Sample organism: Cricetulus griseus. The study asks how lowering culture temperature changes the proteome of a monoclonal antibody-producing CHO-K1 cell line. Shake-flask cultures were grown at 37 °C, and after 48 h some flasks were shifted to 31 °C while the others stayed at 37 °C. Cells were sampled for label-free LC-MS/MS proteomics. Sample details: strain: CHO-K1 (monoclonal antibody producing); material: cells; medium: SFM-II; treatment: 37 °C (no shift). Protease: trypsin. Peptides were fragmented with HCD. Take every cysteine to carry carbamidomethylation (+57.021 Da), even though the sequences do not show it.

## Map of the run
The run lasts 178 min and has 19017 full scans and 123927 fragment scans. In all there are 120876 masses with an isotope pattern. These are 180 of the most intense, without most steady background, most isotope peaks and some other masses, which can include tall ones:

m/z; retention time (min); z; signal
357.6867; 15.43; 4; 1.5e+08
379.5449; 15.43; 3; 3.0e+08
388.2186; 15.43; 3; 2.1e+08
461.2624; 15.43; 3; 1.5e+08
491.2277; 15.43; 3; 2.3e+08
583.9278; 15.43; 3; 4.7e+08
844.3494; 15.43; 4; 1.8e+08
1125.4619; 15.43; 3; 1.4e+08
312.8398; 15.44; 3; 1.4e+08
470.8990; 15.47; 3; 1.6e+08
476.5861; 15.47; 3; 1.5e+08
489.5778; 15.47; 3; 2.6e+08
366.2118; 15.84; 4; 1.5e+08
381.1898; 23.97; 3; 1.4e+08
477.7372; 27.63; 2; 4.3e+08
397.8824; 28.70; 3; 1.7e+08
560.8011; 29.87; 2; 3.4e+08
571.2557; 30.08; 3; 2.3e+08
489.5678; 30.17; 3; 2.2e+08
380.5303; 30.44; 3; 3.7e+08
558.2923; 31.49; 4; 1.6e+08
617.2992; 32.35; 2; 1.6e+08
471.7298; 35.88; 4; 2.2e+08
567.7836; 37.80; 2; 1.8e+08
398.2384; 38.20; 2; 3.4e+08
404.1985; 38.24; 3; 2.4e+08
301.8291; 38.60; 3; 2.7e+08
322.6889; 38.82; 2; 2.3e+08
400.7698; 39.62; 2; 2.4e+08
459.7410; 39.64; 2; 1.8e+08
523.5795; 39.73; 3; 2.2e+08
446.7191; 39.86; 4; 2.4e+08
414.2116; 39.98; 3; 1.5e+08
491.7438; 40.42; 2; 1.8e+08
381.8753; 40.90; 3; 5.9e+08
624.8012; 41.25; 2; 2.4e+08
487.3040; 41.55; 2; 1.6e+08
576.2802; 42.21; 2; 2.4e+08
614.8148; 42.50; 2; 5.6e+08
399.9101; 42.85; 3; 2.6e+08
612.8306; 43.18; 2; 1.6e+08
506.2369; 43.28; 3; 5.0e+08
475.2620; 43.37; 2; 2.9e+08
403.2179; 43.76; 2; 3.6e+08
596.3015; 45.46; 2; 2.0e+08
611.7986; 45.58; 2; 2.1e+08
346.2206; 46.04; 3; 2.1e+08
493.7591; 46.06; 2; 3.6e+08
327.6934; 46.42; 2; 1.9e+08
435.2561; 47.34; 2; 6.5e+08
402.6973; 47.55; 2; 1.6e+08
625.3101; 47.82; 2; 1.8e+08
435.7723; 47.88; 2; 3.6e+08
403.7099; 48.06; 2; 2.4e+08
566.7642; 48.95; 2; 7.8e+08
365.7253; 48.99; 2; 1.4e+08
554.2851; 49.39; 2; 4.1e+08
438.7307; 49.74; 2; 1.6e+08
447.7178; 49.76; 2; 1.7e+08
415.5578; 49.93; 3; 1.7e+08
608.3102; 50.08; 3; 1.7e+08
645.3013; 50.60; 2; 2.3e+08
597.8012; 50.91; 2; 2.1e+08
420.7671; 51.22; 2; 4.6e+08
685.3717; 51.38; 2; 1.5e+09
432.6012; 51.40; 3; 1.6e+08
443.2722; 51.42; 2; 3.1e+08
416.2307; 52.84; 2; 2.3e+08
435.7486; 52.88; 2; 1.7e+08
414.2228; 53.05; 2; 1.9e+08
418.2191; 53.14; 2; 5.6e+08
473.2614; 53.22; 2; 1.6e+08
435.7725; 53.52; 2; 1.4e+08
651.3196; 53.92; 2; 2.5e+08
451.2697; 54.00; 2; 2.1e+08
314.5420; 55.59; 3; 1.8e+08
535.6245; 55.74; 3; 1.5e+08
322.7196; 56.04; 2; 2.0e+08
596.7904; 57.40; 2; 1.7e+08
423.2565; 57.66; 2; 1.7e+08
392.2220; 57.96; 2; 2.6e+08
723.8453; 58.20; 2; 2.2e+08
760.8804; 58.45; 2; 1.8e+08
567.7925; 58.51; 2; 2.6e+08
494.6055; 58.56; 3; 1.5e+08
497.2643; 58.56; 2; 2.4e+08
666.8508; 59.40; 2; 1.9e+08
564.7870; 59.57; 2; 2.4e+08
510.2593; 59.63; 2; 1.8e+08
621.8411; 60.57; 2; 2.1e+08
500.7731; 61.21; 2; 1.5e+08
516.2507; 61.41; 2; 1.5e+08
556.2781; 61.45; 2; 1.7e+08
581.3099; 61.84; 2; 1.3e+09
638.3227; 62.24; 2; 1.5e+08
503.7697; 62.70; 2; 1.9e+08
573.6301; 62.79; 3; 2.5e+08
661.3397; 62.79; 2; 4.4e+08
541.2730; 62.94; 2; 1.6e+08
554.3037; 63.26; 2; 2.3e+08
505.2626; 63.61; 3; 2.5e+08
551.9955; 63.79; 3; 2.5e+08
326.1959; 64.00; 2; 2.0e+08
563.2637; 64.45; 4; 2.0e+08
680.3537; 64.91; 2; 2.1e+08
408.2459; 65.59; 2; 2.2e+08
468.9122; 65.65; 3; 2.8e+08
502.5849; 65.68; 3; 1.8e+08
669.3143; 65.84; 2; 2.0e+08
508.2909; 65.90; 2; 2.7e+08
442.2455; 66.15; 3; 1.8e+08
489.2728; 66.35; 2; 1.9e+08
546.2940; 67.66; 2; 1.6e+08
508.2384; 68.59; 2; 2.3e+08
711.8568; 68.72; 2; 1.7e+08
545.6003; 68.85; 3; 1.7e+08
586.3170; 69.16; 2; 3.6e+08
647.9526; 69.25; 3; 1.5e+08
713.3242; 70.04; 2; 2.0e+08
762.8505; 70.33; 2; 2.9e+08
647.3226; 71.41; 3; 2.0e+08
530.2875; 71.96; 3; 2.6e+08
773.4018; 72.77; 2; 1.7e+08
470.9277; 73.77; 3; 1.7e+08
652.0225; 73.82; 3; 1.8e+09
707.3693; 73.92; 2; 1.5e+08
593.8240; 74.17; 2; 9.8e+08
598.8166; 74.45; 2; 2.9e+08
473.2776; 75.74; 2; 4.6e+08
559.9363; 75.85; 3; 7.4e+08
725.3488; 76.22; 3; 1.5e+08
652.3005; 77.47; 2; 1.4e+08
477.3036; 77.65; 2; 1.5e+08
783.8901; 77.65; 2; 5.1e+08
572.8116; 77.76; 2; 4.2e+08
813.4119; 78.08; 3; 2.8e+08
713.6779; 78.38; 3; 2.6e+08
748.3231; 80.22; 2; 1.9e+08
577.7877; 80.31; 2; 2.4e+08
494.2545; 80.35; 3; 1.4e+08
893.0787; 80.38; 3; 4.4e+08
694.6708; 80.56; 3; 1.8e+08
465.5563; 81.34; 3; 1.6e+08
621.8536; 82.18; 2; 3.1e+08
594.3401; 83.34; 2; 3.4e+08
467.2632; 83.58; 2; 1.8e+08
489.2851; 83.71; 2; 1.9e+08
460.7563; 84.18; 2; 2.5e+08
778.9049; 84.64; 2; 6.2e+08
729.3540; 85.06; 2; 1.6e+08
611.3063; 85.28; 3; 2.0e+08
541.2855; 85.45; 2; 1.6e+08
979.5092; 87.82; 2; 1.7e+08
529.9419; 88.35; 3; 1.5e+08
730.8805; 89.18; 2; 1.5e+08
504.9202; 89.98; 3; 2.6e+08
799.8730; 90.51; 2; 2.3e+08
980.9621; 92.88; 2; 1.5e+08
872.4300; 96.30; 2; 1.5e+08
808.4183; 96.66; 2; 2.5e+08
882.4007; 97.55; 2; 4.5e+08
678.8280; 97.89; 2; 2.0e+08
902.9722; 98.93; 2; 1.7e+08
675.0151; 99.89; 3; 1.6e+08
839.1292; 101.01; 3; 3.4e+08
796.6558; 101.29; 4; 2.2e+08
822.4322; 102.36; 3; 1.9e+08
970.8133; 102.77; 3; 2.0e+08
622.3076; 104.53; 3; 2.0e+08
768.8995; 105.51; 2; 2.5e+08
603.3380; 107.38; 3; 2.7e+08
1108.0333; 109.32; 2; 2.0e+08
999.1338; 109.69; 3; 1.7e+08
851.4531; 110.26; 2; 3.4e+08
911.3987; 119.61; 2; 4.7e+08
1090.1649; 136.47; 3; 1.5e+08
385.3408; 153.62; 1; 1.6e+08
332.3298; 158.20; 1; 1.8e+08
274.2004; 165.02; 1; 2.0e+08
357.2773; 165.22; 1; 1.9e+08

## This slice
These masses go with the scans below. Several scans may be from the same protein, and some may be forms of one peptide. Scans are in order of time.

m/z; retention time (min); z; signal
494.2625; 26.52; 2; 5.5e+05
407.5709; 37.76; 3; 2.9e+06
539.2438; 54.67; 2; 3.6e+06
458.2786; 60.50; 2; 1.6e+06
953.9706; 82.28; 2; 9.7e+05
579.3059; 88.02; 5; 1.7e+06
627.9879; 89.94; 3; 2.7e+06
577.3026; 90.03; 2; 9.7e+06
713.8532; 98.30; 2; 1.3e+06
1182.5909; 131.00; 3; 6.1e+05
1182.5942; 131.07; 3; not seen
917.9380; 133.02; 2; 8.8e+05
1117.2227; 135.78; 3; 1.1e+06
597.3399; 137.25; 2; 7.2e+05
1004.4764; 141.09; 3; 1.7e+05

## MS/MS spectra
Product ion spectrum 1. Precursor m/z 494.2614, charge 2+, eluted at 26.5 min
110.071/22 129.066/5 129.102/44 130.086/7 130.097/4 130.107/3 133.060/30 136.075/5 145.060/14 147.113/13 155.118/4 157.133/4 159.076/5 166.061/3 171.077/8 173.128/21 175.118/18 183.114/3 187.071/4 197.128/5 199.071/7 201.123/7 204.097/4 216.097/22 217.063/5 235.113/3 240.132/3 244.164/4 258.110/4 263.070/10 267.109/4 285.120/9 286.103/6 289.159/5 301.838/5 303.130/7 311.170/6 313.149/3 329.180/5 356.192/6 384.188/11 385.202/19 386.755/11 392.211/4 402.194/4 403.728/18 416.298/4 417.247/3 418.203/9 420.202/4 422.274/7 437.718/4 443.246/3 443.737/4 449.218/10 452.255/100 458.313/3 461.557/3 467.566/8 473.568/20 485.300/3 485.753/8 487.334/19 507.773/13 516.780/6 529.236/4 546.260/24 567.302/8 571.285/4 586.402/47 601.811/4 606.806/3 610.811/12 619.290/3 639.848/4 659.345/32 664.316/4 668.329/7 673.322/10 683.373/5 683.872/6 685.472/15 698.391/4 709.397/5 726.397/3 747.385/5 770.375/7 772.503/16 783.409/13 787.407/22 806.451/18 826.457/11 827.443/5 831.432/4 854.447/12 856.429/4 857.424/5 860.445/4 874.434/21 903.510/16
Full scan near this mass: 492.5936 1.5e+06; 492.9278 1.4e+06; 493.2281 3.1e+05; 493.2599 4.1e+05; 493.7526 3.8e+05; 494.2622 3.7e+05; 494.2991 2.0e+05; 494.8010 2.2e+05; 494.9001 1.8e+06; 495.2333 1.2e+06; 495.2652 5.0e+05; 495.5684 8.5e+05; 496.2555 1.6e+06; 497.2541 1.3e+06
Potential peptides:
* LSQLQENR: 99%
Fragment annotation:
| m/z | ion |
|---|---|
| 175.118 | y_1 |
| 289.159 | y_2 |
| 418.203 | y_3 |
| 546.260 | y_4 |
| 659.345 | y_5 |
| 787.407 | y_6 |
| 874.434 | y_7 |
| 437.718 | y_7^2 |
| 201.123 | b_2 |
| 329.180 | b_3 |
| 529.236 | y_4-NH3 |
| 770.375 | y_6-NH3 |
| 385.202 | y_6-H2O^2 |
| 856.429 | y_7-H2O |
| 183.114 | b_2-H2O |
| 311.170 | b_3-H2O |
| 173.128 | a_2 |
| 485.753 | precursor-NH3^2 |
Probable second peptide in the scan: SGASVVAIRK [z=2] - b_2 145.060, y_1 147.113, b_3 216.097, b_4 303.130, b_5 402.194, y_3 416.298, y_4 487.334, y_5 586.402, y_6 685.472, y_7 772.503

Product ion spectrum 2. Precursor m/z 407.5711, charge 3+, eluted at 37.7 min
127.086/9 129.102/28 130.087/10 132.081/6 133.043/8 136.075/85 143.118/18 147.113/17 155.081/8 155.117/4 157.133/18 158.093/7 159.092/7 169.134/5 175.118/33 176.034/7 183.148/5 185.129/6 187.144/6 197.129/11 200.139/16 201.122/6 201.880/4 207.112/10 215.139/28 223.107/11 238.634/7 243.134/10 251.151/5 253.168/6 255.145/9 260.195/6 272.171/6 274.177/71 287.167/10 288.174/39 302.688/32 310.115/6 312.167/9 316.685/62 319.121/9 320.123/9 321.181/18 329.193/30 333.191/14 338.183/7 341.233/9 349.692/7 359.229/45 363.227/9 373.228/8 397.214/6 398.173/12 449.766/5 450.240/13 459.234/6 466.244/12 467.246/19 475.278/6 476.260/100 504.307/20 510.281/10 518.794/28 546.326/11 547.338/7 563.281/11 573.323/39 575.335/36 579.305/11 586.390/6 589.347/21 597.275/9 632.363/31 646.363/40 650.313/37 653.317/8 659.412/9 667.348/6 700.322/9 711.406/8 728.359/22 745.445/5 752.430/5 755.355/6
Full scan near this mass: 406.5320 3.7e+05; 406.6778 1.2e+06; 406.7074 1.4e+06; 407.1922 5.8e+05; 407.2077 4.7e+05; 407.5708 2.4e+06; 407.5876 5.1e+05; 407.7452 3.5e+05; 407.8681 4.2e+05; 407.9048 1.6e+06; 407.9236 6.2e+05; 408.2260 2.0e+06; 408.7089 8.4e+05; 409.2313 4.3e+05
Potential peptides:
* AIRPHGIFGPR: 99%
Fragment annotation:
| m/z | ion |
|---|---|
| 175.118 | y_1 |
| 272.171 | y_2 |
| 329.193 | y_3 |
| 476.260 | y_4 |
| 238.634 | y_4^2 |
| 589.347 | y_5 |
| 646.363 | y_6 |
| 518.794 | y_9^2 |
| 185.129 | b_2 |
| 341.233 | b_3 |
| 575.335 | b_5 |
| 288.174 | b_5^2 |
| 632.363 | b_6 |
| 316.685 | b_6^2 |
| 745.445 | b_7 |
| 373.228 | b_7^2 |
| 475.278 | b_9^2 |
| 158.093 | y_1-NH3 |
| 255.145 | y_2-NH3 |
| 312.167 | y_3-NH3 |
| 459.234 | y_4-NH3 |
| 510.281 | y_9-NH3^2 |
| 157.133 | a_2 |
| 504.307 | int(IRPH) |

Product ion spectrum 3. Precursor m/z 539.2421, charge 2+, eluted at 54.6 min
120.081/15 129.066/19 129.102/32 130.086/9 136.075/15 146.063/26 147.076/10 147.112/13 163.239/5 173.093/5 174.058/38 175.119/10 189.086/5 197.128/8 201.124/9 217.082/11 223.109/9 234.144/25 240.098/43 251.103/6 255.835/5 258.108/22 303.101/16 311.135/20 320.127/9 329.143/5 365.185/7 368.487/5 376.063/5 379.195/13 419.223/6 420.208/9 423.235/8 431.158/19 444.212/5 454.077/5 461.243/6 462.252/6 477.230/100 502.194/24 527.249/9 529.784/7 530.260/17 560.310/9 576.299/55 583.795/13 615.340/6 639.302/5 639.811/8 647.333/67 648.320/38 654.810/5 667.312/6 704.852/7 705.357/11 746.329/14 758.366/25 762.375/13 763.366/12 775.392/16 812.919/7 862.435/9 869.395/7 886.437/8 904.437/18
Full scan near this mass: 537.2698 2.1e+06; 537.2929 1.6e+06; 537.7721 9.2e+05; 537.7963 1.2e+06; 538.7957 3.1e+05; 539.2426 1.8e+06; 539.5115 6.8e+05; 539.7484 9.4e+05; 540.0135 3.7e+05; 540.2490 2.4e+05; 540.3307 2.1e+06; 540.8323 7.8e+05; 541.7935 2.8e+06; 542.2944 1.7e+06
Potential peptides:
* (+42.01)-MEQAVGGESK: 90%
Fragment annotation:
| m/z | ion |
|---|---|
| 147.112 | y_1 |
| 234.144 | y_2 |
| 420.208 | y_4 |
| 477.230 | y_5 |
| 576.299 | y_6 |
| 647.333 | y_7 |
| 775.392 | y_8 |
| 904.437 | y_9 |
| 174.058 | b_1 |
| 303.101 | b_2 |
| 431.158 | b_3 |
| 502.194 | b_4 |
| 129.102 | y_1-H2O |
| 130.086 | y_1-NH3 |
| 758.366 | y_8-NH3 |
| 379.195 | y_8-H2O^2 |
| 444.212 | y_9-NH3^2 |
| 146.063 | a_1 |
| 189.086 | int(ES-CO) |
| 217.082 | int(ES) |
| 240.098 | int(EQ-H2O) |
| 258.108 | int(EQ) |
| 311.135 | int(EQA-H2O) |
| 329.143 | int(EQA) |

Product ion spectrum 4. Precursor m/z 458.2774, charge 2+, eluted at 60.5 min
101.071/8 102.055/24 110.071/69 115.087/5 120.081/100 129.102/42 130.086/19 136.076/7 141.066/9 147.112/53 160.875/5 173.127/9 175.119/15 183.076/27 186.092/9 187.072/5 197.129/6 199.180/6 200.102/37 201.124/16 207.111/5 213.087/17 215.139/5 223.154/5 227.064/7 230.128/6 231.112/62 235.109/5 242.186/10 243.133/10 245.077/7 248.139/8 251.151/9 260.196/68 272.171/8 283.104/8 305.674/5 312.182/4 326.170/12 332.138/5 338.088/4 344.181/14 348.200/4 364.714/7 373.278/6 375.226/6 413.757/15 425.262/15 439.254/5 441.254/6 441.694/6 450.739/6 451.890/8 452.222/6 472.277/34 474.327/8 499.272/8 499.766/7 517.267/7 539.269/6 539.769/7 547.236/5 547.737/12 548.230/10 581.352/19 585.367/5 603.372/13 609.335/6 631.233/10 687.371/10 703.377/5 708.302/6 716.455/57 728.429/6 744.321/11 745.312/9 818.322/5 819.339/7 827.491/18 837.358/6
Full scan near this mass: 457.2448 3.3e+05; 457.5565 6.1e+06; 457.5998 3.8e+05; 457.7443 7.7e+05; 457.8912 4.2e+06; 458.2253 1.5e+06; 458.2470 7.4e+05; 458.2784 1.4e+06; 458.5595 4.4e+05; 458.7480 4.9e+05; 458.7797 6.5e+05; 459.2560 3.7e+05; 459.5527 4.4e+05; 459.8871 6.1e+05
Potential peptides:
* AQLETILK: 99%
Fragment annotation:
| m/z | ion |
|---|---|
| 147.112 | y_1 |
| 260.196 | y_2 |
| 373.278 | y_3 |
| 474.327 | y_4 |
| 603.372 | y_5 |
| 716.455 | y_6 |
| 200.102 | b_2 |
| 129.102 | y_1-H2O |
| 130.086 | y_1-NH3 |
| 242.186 | y_2-H2O |
| 827.491 | y_7-NH3 |
| 413.757 | y_7-H2O^2 |
| 183.076 | b_2-NH3 |
| 326.170 | int(LET-H2O) |
| 344.181 | int(LET) |
| 101.071 | imm. Q |
| 102.055 | imm. E |

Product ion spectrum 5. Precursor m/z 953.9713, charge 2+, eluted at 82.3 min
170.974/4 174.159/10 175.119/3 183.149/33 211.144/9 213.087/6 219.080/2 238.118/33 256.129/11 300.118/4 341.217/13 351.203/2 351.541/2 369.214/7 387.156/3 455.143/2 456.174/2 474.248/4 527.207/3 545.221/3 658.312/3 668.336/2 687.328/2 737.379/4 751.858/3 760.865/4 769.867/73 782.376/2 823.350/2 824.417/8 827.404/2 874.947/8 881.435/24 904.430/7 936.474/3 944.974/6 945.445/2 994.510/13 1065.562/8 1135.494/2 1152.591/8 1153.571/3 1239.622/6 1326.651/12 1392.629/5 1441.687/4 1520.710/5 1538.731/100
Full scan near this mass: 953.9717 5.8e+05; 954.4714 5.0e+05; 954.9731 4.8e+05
Potential peptides:
* GTPIPDSSSALGSGEFTGVK: 99%
Fragment annotation:
| m/z | ion |
|---|---|
| 737.379 | y_7 |
| 824.417 | y_8 |
| 881.435 | y_9 |
| 994.510 | y_10 |
| 1065.562 | y_11 |
| 1152.591 | y_12 |
| 1239.622 | y_13 |
| 1326.651 | y_14 |
| 1441.687 | y_15 |
| 1538.731 | y_16 |
| 769.867 | y_16^2 |
| 874.947 | y_18^2 |
| 256.129 | b_3 |
| 369.214 | b_4 |
| 668.336 | b_7 |
| 1520.710 | y_16-H2O |
| 760.865 | y_16-H2O^2 |
| 238.118 | b_3-H2O |
| 351.203 | b_4-H2O |
| 341.217 | a_4 |
| 944.974 | precursor-H2O^2 |
| 945.445 | precursor-NH3^2 |
| 183.149 | int(PI-CO) |
| 211.144 | int(PI) |
| 213.087 | int(PD) |
| 300.118 | int(PDS) |
| 545.221 | int(PDSSSA) |

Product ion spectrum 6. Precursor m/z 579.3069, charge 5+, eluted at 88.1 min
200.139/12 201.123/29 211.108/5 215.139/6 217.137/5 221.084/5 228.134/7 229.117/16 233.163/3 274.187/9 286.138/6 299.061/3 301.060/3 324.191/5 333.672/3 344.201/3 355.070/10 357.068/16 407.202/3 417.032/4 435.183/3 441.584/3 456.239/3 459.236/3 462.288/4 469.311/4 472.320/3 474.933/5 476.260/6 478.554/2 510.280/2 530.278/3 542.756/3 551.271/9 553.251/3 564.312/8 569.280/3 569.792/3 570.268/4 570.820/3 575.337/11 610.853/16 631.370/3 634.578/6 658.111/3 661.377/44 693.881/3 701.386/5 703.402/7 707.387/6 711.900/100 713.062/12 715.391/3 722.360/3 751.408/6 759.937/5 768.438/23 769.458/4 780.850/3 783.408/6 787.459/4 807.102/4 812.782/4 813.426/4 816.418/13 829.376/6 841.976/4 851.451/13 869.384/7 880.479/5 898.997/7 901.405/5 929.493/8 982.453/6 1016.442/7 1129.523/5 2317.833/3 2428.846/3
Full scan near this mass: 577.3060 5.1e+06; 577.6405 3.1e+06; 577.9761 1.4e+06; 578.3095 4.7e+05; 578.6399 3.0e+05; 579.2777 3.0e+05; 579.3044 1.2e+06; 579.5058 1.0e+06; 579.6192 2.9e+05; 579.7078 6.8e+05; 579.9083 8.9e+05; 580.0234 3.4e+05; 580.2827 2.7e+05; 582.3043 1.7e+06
Potential peptides:
* EVLDANNPDKNFLTTAIRPHGIFGPR: 90%
Fragment annotation:
| m/z | ion |
|---|---|
| 476.260 | y_4 |
| 880.479 | y_8 |
| 575.337 | y_10^2 |
| 610.853 | y_11^2 |
| 661.377 | y_12^2 |
| 711.900 | y_13^2 |
| 474.933 | y_13^3 |
| 768.438 | y_14^2 |
| 841.976 | y_15^2 |
| 898.997 | y_16^2 |
| 713.062 | y_19^3 |
| 229.117 | b_2 |
| 459.236 | y_4-NH3 |
| 510.280 | y_9-NH3^2 |
| 759.937 | y_14-NH3^2 |
| 211.108 | b_2-H2O |
| 324.191 | b_3-H2O |
| 201.123 | a_2 |
| 215.139 | int(LT) |

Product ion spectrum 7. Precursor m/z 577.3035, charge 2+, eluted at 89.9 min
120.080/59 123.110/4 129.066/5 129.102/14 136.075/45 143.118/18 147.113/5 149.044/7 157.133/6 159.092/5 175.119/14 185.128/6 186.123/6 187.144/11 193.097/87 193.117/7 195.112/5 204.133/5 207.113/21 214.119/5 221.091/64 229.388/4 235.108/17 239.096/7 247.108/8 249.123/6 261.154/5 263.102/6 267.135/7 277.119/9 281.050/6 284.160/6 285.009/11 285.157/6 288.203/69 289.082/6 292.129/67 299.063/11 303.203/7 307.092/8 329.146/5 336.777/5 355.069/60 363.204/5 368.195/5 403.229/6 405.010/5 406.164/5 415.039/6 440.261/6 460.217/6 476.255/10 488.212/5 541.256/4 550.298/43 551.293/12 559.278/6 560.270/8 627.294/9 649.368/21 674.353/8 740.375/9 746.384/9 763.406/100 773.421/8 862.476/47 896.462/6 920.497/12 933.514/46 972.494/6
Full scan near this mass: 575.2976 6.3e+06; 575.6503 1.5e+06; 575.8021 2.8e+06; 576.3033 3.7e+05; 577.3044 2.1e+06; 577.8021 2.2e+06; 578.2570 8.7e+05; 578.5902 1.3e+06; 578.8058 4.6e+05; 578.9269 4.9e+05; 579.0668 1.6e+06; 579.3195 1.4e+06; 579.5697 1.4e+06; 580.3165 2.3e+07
Potential peptides:
* GYAVNVFDIR: 99%
Fragment annotation:
| m/z | ion |
|---|---|
| 175.119 | y_1 |
| 288.203 | y_2 |
| 403.229 | y_3 |
| 550.298 | y_4 |
| 649.368 | y_5 |
| 763.406 | y_6 |
| 862.476 | y_7 |
| 933.514 | y_8 |
| 221.091 | b_2 |
| 292.129 | b_3 |
| 746.384 | y_6-NH3 |
| 488.212 | b_5-NH3 |
| 193.097 | a_2 |
| 186.123 | int(VN-CO) |
| 207.113 | int(YA-CO) |
| 214.119 | int(VN) |
| 235.108 | int(YA) |
| 263.102 | int(FD) |
| 285.157 | int(AVN) |
| 120.080 | imm. F |
| 136.075 | imm. Y |

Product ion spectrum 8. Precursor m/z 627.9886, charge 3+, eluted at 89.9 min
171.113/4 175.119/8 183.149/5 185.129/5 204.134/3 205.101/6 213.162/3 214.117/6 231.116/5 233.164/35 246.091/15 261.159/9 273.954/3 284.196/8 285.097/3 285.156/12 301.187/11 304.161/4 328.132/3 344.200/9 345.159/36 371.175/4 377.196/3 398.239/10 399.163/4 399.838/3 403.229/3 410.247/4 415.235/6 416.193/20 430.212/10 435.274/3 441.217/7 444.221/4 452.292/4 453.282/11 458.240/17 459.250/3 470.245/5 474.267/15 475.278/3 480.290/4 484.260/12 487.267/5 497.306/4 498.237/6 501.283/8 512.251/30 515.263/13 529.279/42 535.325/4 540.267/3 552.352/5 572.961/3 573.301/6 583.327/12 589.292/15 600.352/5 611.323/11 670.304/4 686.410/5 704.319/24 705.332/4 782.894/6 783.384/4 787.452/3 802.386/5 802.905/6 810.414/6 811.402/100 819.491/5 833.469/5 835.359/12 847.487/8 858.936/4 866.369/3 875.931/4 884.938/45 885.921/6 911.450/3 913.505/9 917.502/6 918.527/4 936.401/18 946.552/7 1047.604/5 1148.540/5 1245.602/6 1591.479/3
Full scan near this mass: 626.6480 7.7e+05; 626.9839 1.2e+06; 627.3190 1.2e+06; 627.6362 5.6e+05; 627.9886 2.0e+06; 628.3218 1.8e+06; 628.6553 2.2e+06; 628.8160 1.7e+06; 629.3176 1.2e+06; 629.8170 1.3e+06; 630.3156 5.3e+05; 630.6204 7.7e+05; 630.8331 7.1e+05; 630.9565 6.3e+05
Potential peptides:
* LFGYRPLVTMDDAVER: 99%
Fragment annotation:
| m/z | ion |
|---|---|
| 175.119 | y_1 |
| 304.161 | y_2 |
| 403.229 | y_3 |
| 474.267 | y_4 |
| 589.292 | y_5 |
| 704.319 | y_6 |
| 835.359 | y_7 |
| 936.401 | y_8 |
| 1148.540 | y_10 |
| 1245.602 | y_11 |
| 782.894 | y_13^2 |
| 811.402 | y_14^2 |
| 884.938 | y_15^2 |
| 261.159 | b_2 |
| 847.487 | b_7 |
| 946.552 | b_8 |
| 1047.604 | b_9 |
| 802.386 | y_14-H2O^2 |
| 875.931 | y_15-H2O^2 |
| 415.235 | b_7-H2O^2 |
| 233.164 | a_2 |
| 819.491 | a_7 |
| 171.113 | int(AV) |

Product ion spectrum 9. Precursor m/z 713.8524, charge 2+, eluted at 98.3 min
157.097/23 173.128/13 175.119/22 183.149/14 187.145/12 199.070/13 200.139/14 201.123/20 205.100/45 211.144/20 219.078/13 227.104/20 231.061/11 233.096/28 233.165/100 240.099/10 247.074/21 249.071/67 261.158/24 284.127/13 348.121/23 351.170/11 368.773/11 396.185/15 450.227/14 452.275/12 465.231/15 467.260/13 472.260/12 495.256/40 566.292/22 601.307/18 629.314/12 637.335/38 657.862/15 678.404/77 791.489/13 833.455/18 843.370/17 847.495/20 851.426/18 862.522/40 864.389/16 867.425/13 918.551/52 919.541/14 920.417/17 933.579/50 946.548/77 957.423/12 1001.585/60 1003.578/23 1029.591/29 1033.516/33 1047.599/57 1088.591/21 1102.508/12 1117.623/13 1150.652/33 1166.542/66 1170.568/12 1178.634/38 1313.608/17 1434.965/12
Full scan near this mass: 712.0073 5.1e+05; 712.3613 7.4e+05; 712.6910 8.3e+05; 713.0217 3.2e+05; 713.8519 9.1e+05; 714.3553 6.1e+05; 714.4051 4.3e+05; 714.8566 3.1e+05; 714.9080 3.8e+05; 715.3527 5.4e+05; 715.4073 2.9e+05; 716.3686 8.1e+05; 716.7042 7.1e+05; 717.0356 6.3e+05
Compared with scan 8, the neutral mass is about 455.25 Da lighter. The peaks in common include scan 8's b_2, b_7, b_8 and b_9. Moved by the same mass: scan 8's y_6 to 249.071 (y_2 here).
Potential peptides:
* LFGYRPLVTMDD: 99%
Fragment annotation:
| m/z | ion |
|---|---|
| 249.071 | y_2 |
| 1166.542 | y_10 |
| 1313.608 | y_11 |
| 261.158 | b_2 |
| 637.335 | b_5 |
| 847.495 | b_7 |
| 946.548 | b_8 |
| 1047.599 | b_9 |
| 1178.634 | b_10 |
| 231.061 | y_2-H2O |
| 465.231 | y_8-NH3^2 |
| 1029.591 | b_9-H2O |
| 233.165 | a_2 |
| 918.551 | a_8 |
| 348.121 | int(TMD) |

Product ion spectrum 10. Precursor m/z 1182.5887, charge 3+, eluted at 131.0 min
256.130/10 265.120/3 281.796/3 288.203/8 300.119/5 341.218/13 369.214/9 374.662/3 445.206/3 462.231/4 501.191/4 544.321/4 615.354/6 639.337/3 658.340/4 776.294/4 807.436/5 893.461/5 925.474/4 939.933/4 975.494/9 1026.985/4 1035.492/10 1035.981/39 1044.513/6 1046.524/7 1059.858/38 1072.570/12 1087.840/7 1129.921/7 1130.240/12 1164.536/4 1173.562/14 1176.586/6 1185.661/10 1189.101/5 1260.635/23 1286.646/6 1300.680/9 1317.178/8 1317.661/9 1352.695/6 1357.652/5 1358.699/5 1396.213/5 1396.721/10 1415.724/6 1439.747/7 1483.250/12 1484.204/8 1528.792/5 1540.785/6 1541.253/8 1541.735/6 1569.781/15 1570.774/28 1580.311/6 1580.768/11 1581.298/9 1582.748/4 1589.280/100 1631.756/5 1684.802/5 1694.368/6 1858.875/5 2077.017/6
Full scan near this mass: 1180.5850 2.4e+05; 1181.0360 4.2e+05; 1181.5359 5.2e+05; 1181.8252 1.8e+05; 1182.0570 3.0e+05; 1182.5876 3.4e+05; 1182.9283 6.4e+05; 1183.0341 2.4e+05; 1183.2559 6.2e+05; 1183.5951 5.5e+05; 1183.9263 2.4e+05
Compared with scan 5, this peptide measures about 1638.82 Da heavier. Recurring here: scan 5's b_3 and b_4. Shifted by that mass, divided by the ion's charge: that scan's y_16^2 to 1589.280 (y_30^2 here), y_18^2 to 1694.368 (y_32^2 here).
Potential peptides:
* GTPIPDSSSALGSGEFTGVKELDDISQEIAQLQR: 98%
Fragment annotation:
| m/z | ion |
|---|---|
| 544.321 | y_4 |
| 615.354 | y_5 |
| 1072.570 | y_9 |
| 1185.661 | y_10 |
| 1300.680 | y_11 |
| 1415.724 | y_12 |
| 1528.792 | y_13 |
| 893.461 | y_15^2 |
| 1260.635 | y_23^2 |
| 1317.178 | y_24^2 |
| 1352.695 | y_25^2 |
| 1396.213 | y_26^2 |
| 1439.747 | y_27^2 |
| 1483.250 | y_28^2 |
| 1540.785 | y_29^2 |
| 1589.280 | y_30^2 |
| 1694.368 | y_32^2 |
| 256.130 | b_3 |
| 369.214 | b_4 |
| 1580.768 | y_30-NH3^2 |
| 341.218 | a_4 |
| 1176.586 | precursor-H2O^3 |
| 300.119 | int(PDS) |
| 1396.721 | y_26^2 isotope |

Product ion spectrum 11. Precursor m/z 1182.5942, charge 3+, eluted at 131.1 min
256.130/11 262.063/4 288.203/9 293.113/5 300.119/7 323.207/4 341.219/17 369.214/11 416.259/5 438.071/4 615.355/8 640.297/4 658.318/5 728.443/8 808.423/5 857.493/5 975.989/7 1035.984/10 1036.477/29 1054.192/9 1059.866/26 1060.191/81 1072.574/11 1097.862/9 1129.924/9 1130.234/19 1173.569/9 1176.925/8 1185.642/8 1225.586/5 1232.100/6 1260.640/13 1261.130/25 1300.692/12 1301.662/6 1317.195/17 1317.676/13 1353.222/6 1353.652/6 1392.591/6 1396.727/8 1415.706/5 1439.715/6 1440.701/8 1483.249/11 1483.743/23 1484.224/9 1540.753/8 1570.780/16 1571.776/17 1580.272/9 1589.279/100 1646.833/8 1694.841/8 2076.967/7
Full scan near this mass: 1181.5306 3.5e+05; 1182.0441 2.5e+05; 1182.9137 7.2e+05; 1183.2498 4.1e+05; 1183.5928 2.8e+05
Same precursor as scan 10 and at about the same time. The peaks in common include scan 10's y_10, y_11, y_12, y_23^2, y_24^2, y_28^2, y_29^2 and y_30^2.
Potential peptides:
* GTPIPDSSSALGSGEFTGVKELDDISQEIAQLQR: 90%
Fragment annotation:
| m/z | ion |
|---|---|
| 416.259 | y_3 |
| 615.355 | y_5 |
| 728.443 | y_6 |
| 857.493 | y_7 |
| 1072.574 | y_9 |
| 1185.642 | y_10 |
| 1300.692 | y_11 |
| 1415.706 | y_12 |
| 1232.100 | y_22^2 |
| 1260.640 | y_23^2 |
| 1317.195 | y_24^2 |
| 1439.715 | y_27^2 |
| 1483.249 | y_28^2 |
| 1540.753 | y_29^2 |
| 1589.279 | y_30^2 |
| 256.130 | b_3 |
| 369.214 | b_4 |
| 1580.272 | y_30-H2O^2 |
| 341.219 | a_4 |
| 1176.925 | precursor-NH3^3 |
| 300.119 | int(PDS) |
| 1261.130 | y_23^2 isotope |
| 1483.743 | y_28^2 isotope |

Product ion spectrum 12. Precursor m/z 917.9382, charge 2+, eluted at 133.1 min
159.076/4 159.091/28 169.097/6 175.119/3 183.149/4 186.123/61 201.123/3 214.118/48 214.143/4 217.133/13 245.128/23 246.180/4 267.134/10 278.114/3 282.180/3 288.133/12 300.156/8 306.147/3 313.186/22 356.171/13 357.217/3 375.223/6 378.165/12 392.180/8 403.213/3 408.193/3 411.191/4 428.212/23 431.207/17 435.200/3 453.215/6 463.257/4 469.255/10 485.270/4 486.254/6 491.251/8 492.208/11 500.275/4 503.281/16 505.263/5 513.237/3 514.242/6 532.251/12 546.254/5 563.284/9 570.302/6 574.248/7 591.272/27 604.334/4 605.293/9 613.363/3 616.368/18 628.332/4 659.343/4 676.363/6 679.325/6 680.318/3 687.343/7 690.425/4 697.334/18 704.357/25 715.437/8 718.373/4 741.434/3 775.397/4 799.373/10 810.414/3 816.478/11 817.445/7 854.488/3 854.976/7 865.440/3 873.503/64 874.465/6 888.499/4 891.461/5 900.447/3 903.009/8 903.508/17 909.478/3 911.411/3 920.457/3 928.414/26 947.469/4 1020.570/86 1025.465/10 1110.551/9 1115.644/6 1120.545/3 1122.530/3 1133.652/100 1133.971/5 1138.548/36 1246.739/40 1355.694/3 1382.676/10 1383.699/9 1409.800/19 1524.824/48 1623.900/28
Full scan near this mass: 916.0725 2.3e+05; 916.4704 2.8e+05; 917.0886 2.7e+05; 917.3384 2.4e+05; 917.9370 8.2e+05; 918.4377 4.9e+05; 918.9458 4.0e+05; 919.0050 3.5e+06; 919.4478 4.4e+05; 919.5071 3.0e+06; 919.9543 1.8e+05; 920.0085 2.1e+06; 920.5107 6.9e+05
Potential peptides:
* AFHITNDEPIPFWTF: 99%
Fragment annotation:
| m/z | ion |
|---|---|
| 267.134 | y_2 |
| 453.215 | y_3 |
| 697.334 | y_5 |
| 810.414 | y_6 |
| 356.171 | b_3 |
| 469.255 | b_4 |
| 570.302 | b_5 |
| 799.373 | b_7 |
| 928.414 | b_8 |
| 1025.465 | b_9 |
| 513.237 | b_9^2 |
| 1138.548 | b_10 |
| 1382.676 | b_12 |
| 435.200 | y_3-H2O |
| 679.325 | y_5-H2O |
| 1120.545 | b_10-H2O |
| 1110.551 | a_10 |
| 159.091 | imm. W |

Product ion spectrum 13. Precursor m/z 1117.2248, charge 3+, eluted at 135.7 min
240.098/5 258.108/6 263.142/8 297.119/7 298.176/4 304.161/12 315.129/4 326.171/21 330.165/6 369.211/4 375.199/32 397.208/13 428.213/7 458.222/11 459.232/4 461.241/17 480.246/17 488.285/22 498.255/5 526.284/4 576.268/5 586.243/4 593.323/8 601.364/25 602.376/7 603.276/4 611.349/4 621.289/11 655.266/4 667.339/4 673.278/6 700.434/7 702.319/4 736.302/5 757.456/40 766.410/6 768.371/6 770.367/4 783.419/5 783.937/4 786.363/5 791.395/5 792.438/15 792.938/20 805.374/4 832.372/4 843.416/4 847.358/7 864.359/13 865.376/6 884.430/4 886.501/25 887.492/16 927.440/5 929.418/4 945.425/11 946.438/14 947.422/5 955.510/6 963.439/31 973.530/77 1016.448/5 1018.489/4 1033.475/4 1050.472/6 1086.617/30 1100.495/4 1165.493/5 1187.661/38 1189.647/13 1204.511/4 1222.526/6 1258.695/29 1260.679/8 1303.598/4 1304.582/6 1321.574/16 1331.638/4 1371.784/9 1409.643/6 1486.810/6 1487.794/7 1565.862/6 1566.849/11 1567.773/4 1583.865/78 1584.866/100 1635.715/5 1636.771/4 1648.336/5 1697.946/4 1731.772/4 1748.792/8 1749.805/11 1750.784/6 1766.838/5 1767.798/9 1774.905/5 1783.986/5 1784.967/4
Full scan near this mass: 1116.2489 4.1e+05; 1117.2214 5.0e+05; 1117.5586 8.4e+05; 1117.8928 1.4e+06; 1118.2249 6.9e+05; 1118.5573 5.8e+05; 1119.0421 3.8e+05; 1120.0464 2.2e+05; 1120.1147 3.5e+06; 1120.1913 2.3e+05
Potential peptides:
* SLEQYDQVSDGVSGTSLPDLATLSEGVLLAER: 99%
Fragment annotation:
| m/z | ion |
|---|---|
| 304.161 | y_2 |
| 375.199 | y_3 |
| 488.285 | y_4 |
| 601.364 | y_5 |
| 700.434 | y_6 |
| 757.456 | y_7 |
| 886.501 | y_8 |
| 973.530 | y_9 |
| 1086.617 | y_10 |
| 1187.661 | y_11 |
| 1258.695 | y_12 |
| 1371.784 | y_13 |
| 1486.810 | y_14 |
| 1583.865 | y_15 |
| 792.438 | y_15^2 |
| 1783.986 | y_17 |
| 330.165 | b_3 |
| 458.222 | b_4 |
| 621.289 | b_5 |
| 736.302 | b_6 |
| 864.359 | b_7 |
| 963.439 | b_8 |
| 1050.472 | b_9 |
| 1165.493 | b_10 |
| 1222.526 | b_11 |
| 1321.574 | b_12 |
| 955.510 | y_9-H2O |
| 1565.862 | y_15-H2O |
| 1566.849 | y_15-NH3 |
| 783.419 | y_15-H2O^2 |
| 603.276 | b_5-H2O |
| 847.358 | b_7-NH3 |
| 945.425 | b_8-H2O |
| 1204.511 | b_11-H2O |
| 1303.598 | b_12-H2O |
| 1304.582 | b_12-NH3 |
| 1635.715 | b_16-H2O |
| 1748.792 | b_17-H2O |
| 1749.805 | b_17-NH3 |
| 240.098 | int(EQ-H2O) |
| 258.108 | int(EQ) |
| 298.176 | int(SLP) |
| 326.171 | int(LPD) |
| 397.208 | int(PDLA) |
| 498.255 | int(PDLAT) |
| 792.938 | y_15^2 isotope |
| 1584.866 | y_15 isotope |

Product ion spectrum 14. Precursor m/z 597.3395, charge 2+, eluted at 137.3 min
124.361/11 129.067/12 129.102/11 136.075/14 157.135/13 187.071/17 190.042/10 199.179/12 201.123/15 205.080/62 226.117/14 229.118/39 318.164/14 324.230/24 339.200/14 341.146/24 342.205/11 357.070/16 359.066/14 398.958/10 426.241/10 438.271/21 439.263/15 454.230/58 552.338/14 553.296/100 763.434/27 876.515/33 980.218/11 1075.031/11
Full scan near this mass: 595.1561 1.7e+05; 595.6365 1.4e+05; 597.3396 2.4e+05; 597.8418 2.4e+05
Potential peptides:
* DPQLVPILIDA: 99%
Fragment annotation:
| m/z | ion |
|---|---|
| 205.080 | y_2 |
| 318.164 | y_3 |
| 341.146 | b_3 |
| 454.230 | b_4 |
| 553.296 | b_5 |
| 763.434 | b_7 |
| 876.515 | b_8 |
| 187.071 | y_2-H2O |
| 201.123 | int(ID-CO) |
| 226.117 | int(PQ) |
| 229.118 | int(ID) |
| 339.200 | int(PQL) |
| 438.271 | int(PQLV) |
| 552.338 | int(PILID) |

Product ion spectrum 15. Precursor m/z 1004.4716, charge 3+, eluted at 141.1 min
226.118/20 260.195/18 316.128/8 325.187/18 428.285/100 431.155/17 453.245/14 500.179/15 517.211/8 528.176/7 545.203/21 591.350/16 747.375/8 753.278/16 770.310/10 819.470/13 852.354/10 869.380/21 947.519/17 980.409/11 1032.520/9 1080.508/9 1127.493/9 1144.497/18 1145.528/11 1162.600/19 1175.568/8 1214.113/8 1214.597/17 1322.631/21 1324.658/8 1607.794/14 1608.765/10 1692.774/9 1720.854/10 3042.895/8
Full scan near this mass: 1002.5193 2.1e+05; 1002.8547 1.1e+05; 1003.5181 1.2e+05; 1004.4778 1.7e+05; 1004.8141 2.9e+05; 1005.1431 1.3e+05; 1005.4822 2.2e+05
Potential peptides:
* (-17.03)-QGFDNPQVQFFIGDLCSQQDLYPALK: 99%
Fragment annotation:
| m/z | ion |
|---|---|
| 260.195 | y_2 |
| 428.285 | y_4 |
| 591.350 | y_5 |
| 819.470 | y_7 |
| 947.519 | y_8 |
| 1162.600 | y_10 |
| 1322.631 | y_11 |
| 1607.794 | y_14 |
| 1720.854 | y_15 |
| 316.128 | b_3 |
| 431.155 | b_4 |
| 545.203 | b_5 |
| 770.310 | b_7 |
| 869.380 | b_8 |
| 1144.497 | b_10 |
| 528.176 | b_5-NH3 |
| 753.278 | b_7-NH3 |
| 852.354 | b_8-NH3 |
| 980.409 | b_9-NH3 |
| 1127.493 | b_10-NH3 |
| 226.118 | int(PQ) |
| 325.187 | int(PQV) |
| 453.245 | int(PQVQ) |

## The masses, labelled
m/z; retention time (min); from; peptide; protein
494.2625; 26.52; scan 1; LSQLQENR; Eps15l1
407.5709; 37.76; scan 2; AIRPHGIFGPR; Nsdhl
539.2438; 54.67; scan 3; (+42.01)-MEQAVGGESK; Nsdhl
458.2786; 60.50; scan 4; AQLETILK; Eps15l1
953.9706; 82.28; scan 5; GTPIPDSSSALGSGEFTGVK; Eps15l1
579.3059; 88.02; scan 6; EVLDANNPDKNFLTTAIRPHGIFGPR; Nsdhl
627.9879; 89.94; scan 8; LFGYRPLVTMDDAVER; Nsdhl
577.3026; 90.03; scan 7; GYAVNVFDIR; Nsdhl
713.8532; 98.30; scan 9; LFGYRPLVTMDD; Nsdhl
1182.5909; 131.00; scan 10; GTPIPDSSSALGSGEFTGVKELDDISQEIAQLQR; Eps15l1
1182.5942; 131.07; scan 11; GTPIPDSSSALGSGEFTGVKELDDISQEIAQLQR; Eps15l1
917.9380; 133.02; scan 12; AFHITNDEPIPFWTF; Nsdhl
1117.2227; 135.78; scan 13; SLEQYDQVSDGVSGTSLPDLATLSEGVLLAER; Eps15l1
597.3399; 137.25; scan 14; DPQLVPILIDA; Nsdhl
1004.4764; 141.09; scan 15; (-17.03)-QGFDNPQVQFFIGDLCSQQDLYPALK; Nsdhl

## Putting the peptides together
- Scans 1, 4, 5, 10, 11 and 13: 5 peptides of Epidermal growth factor receptor substrate 15-like 1 (Eps15l1, A0A9J7F7K6). These scans cover residues 365-398, 524-531, 547-554 and 560-591 of its 911 residues.
- Scans 2, 3, 6, 7, 8, 9, 12, 14 and 15: 9 peptides of Sterol-4-alpha-carboxylate 3-dehydrogenase, decarboxylating (Nsdhl, A0A8C2M9Y1). These scans cover residues 1-10, 46-81, 167-203, 249-263 and 331-346 of its 358 residues.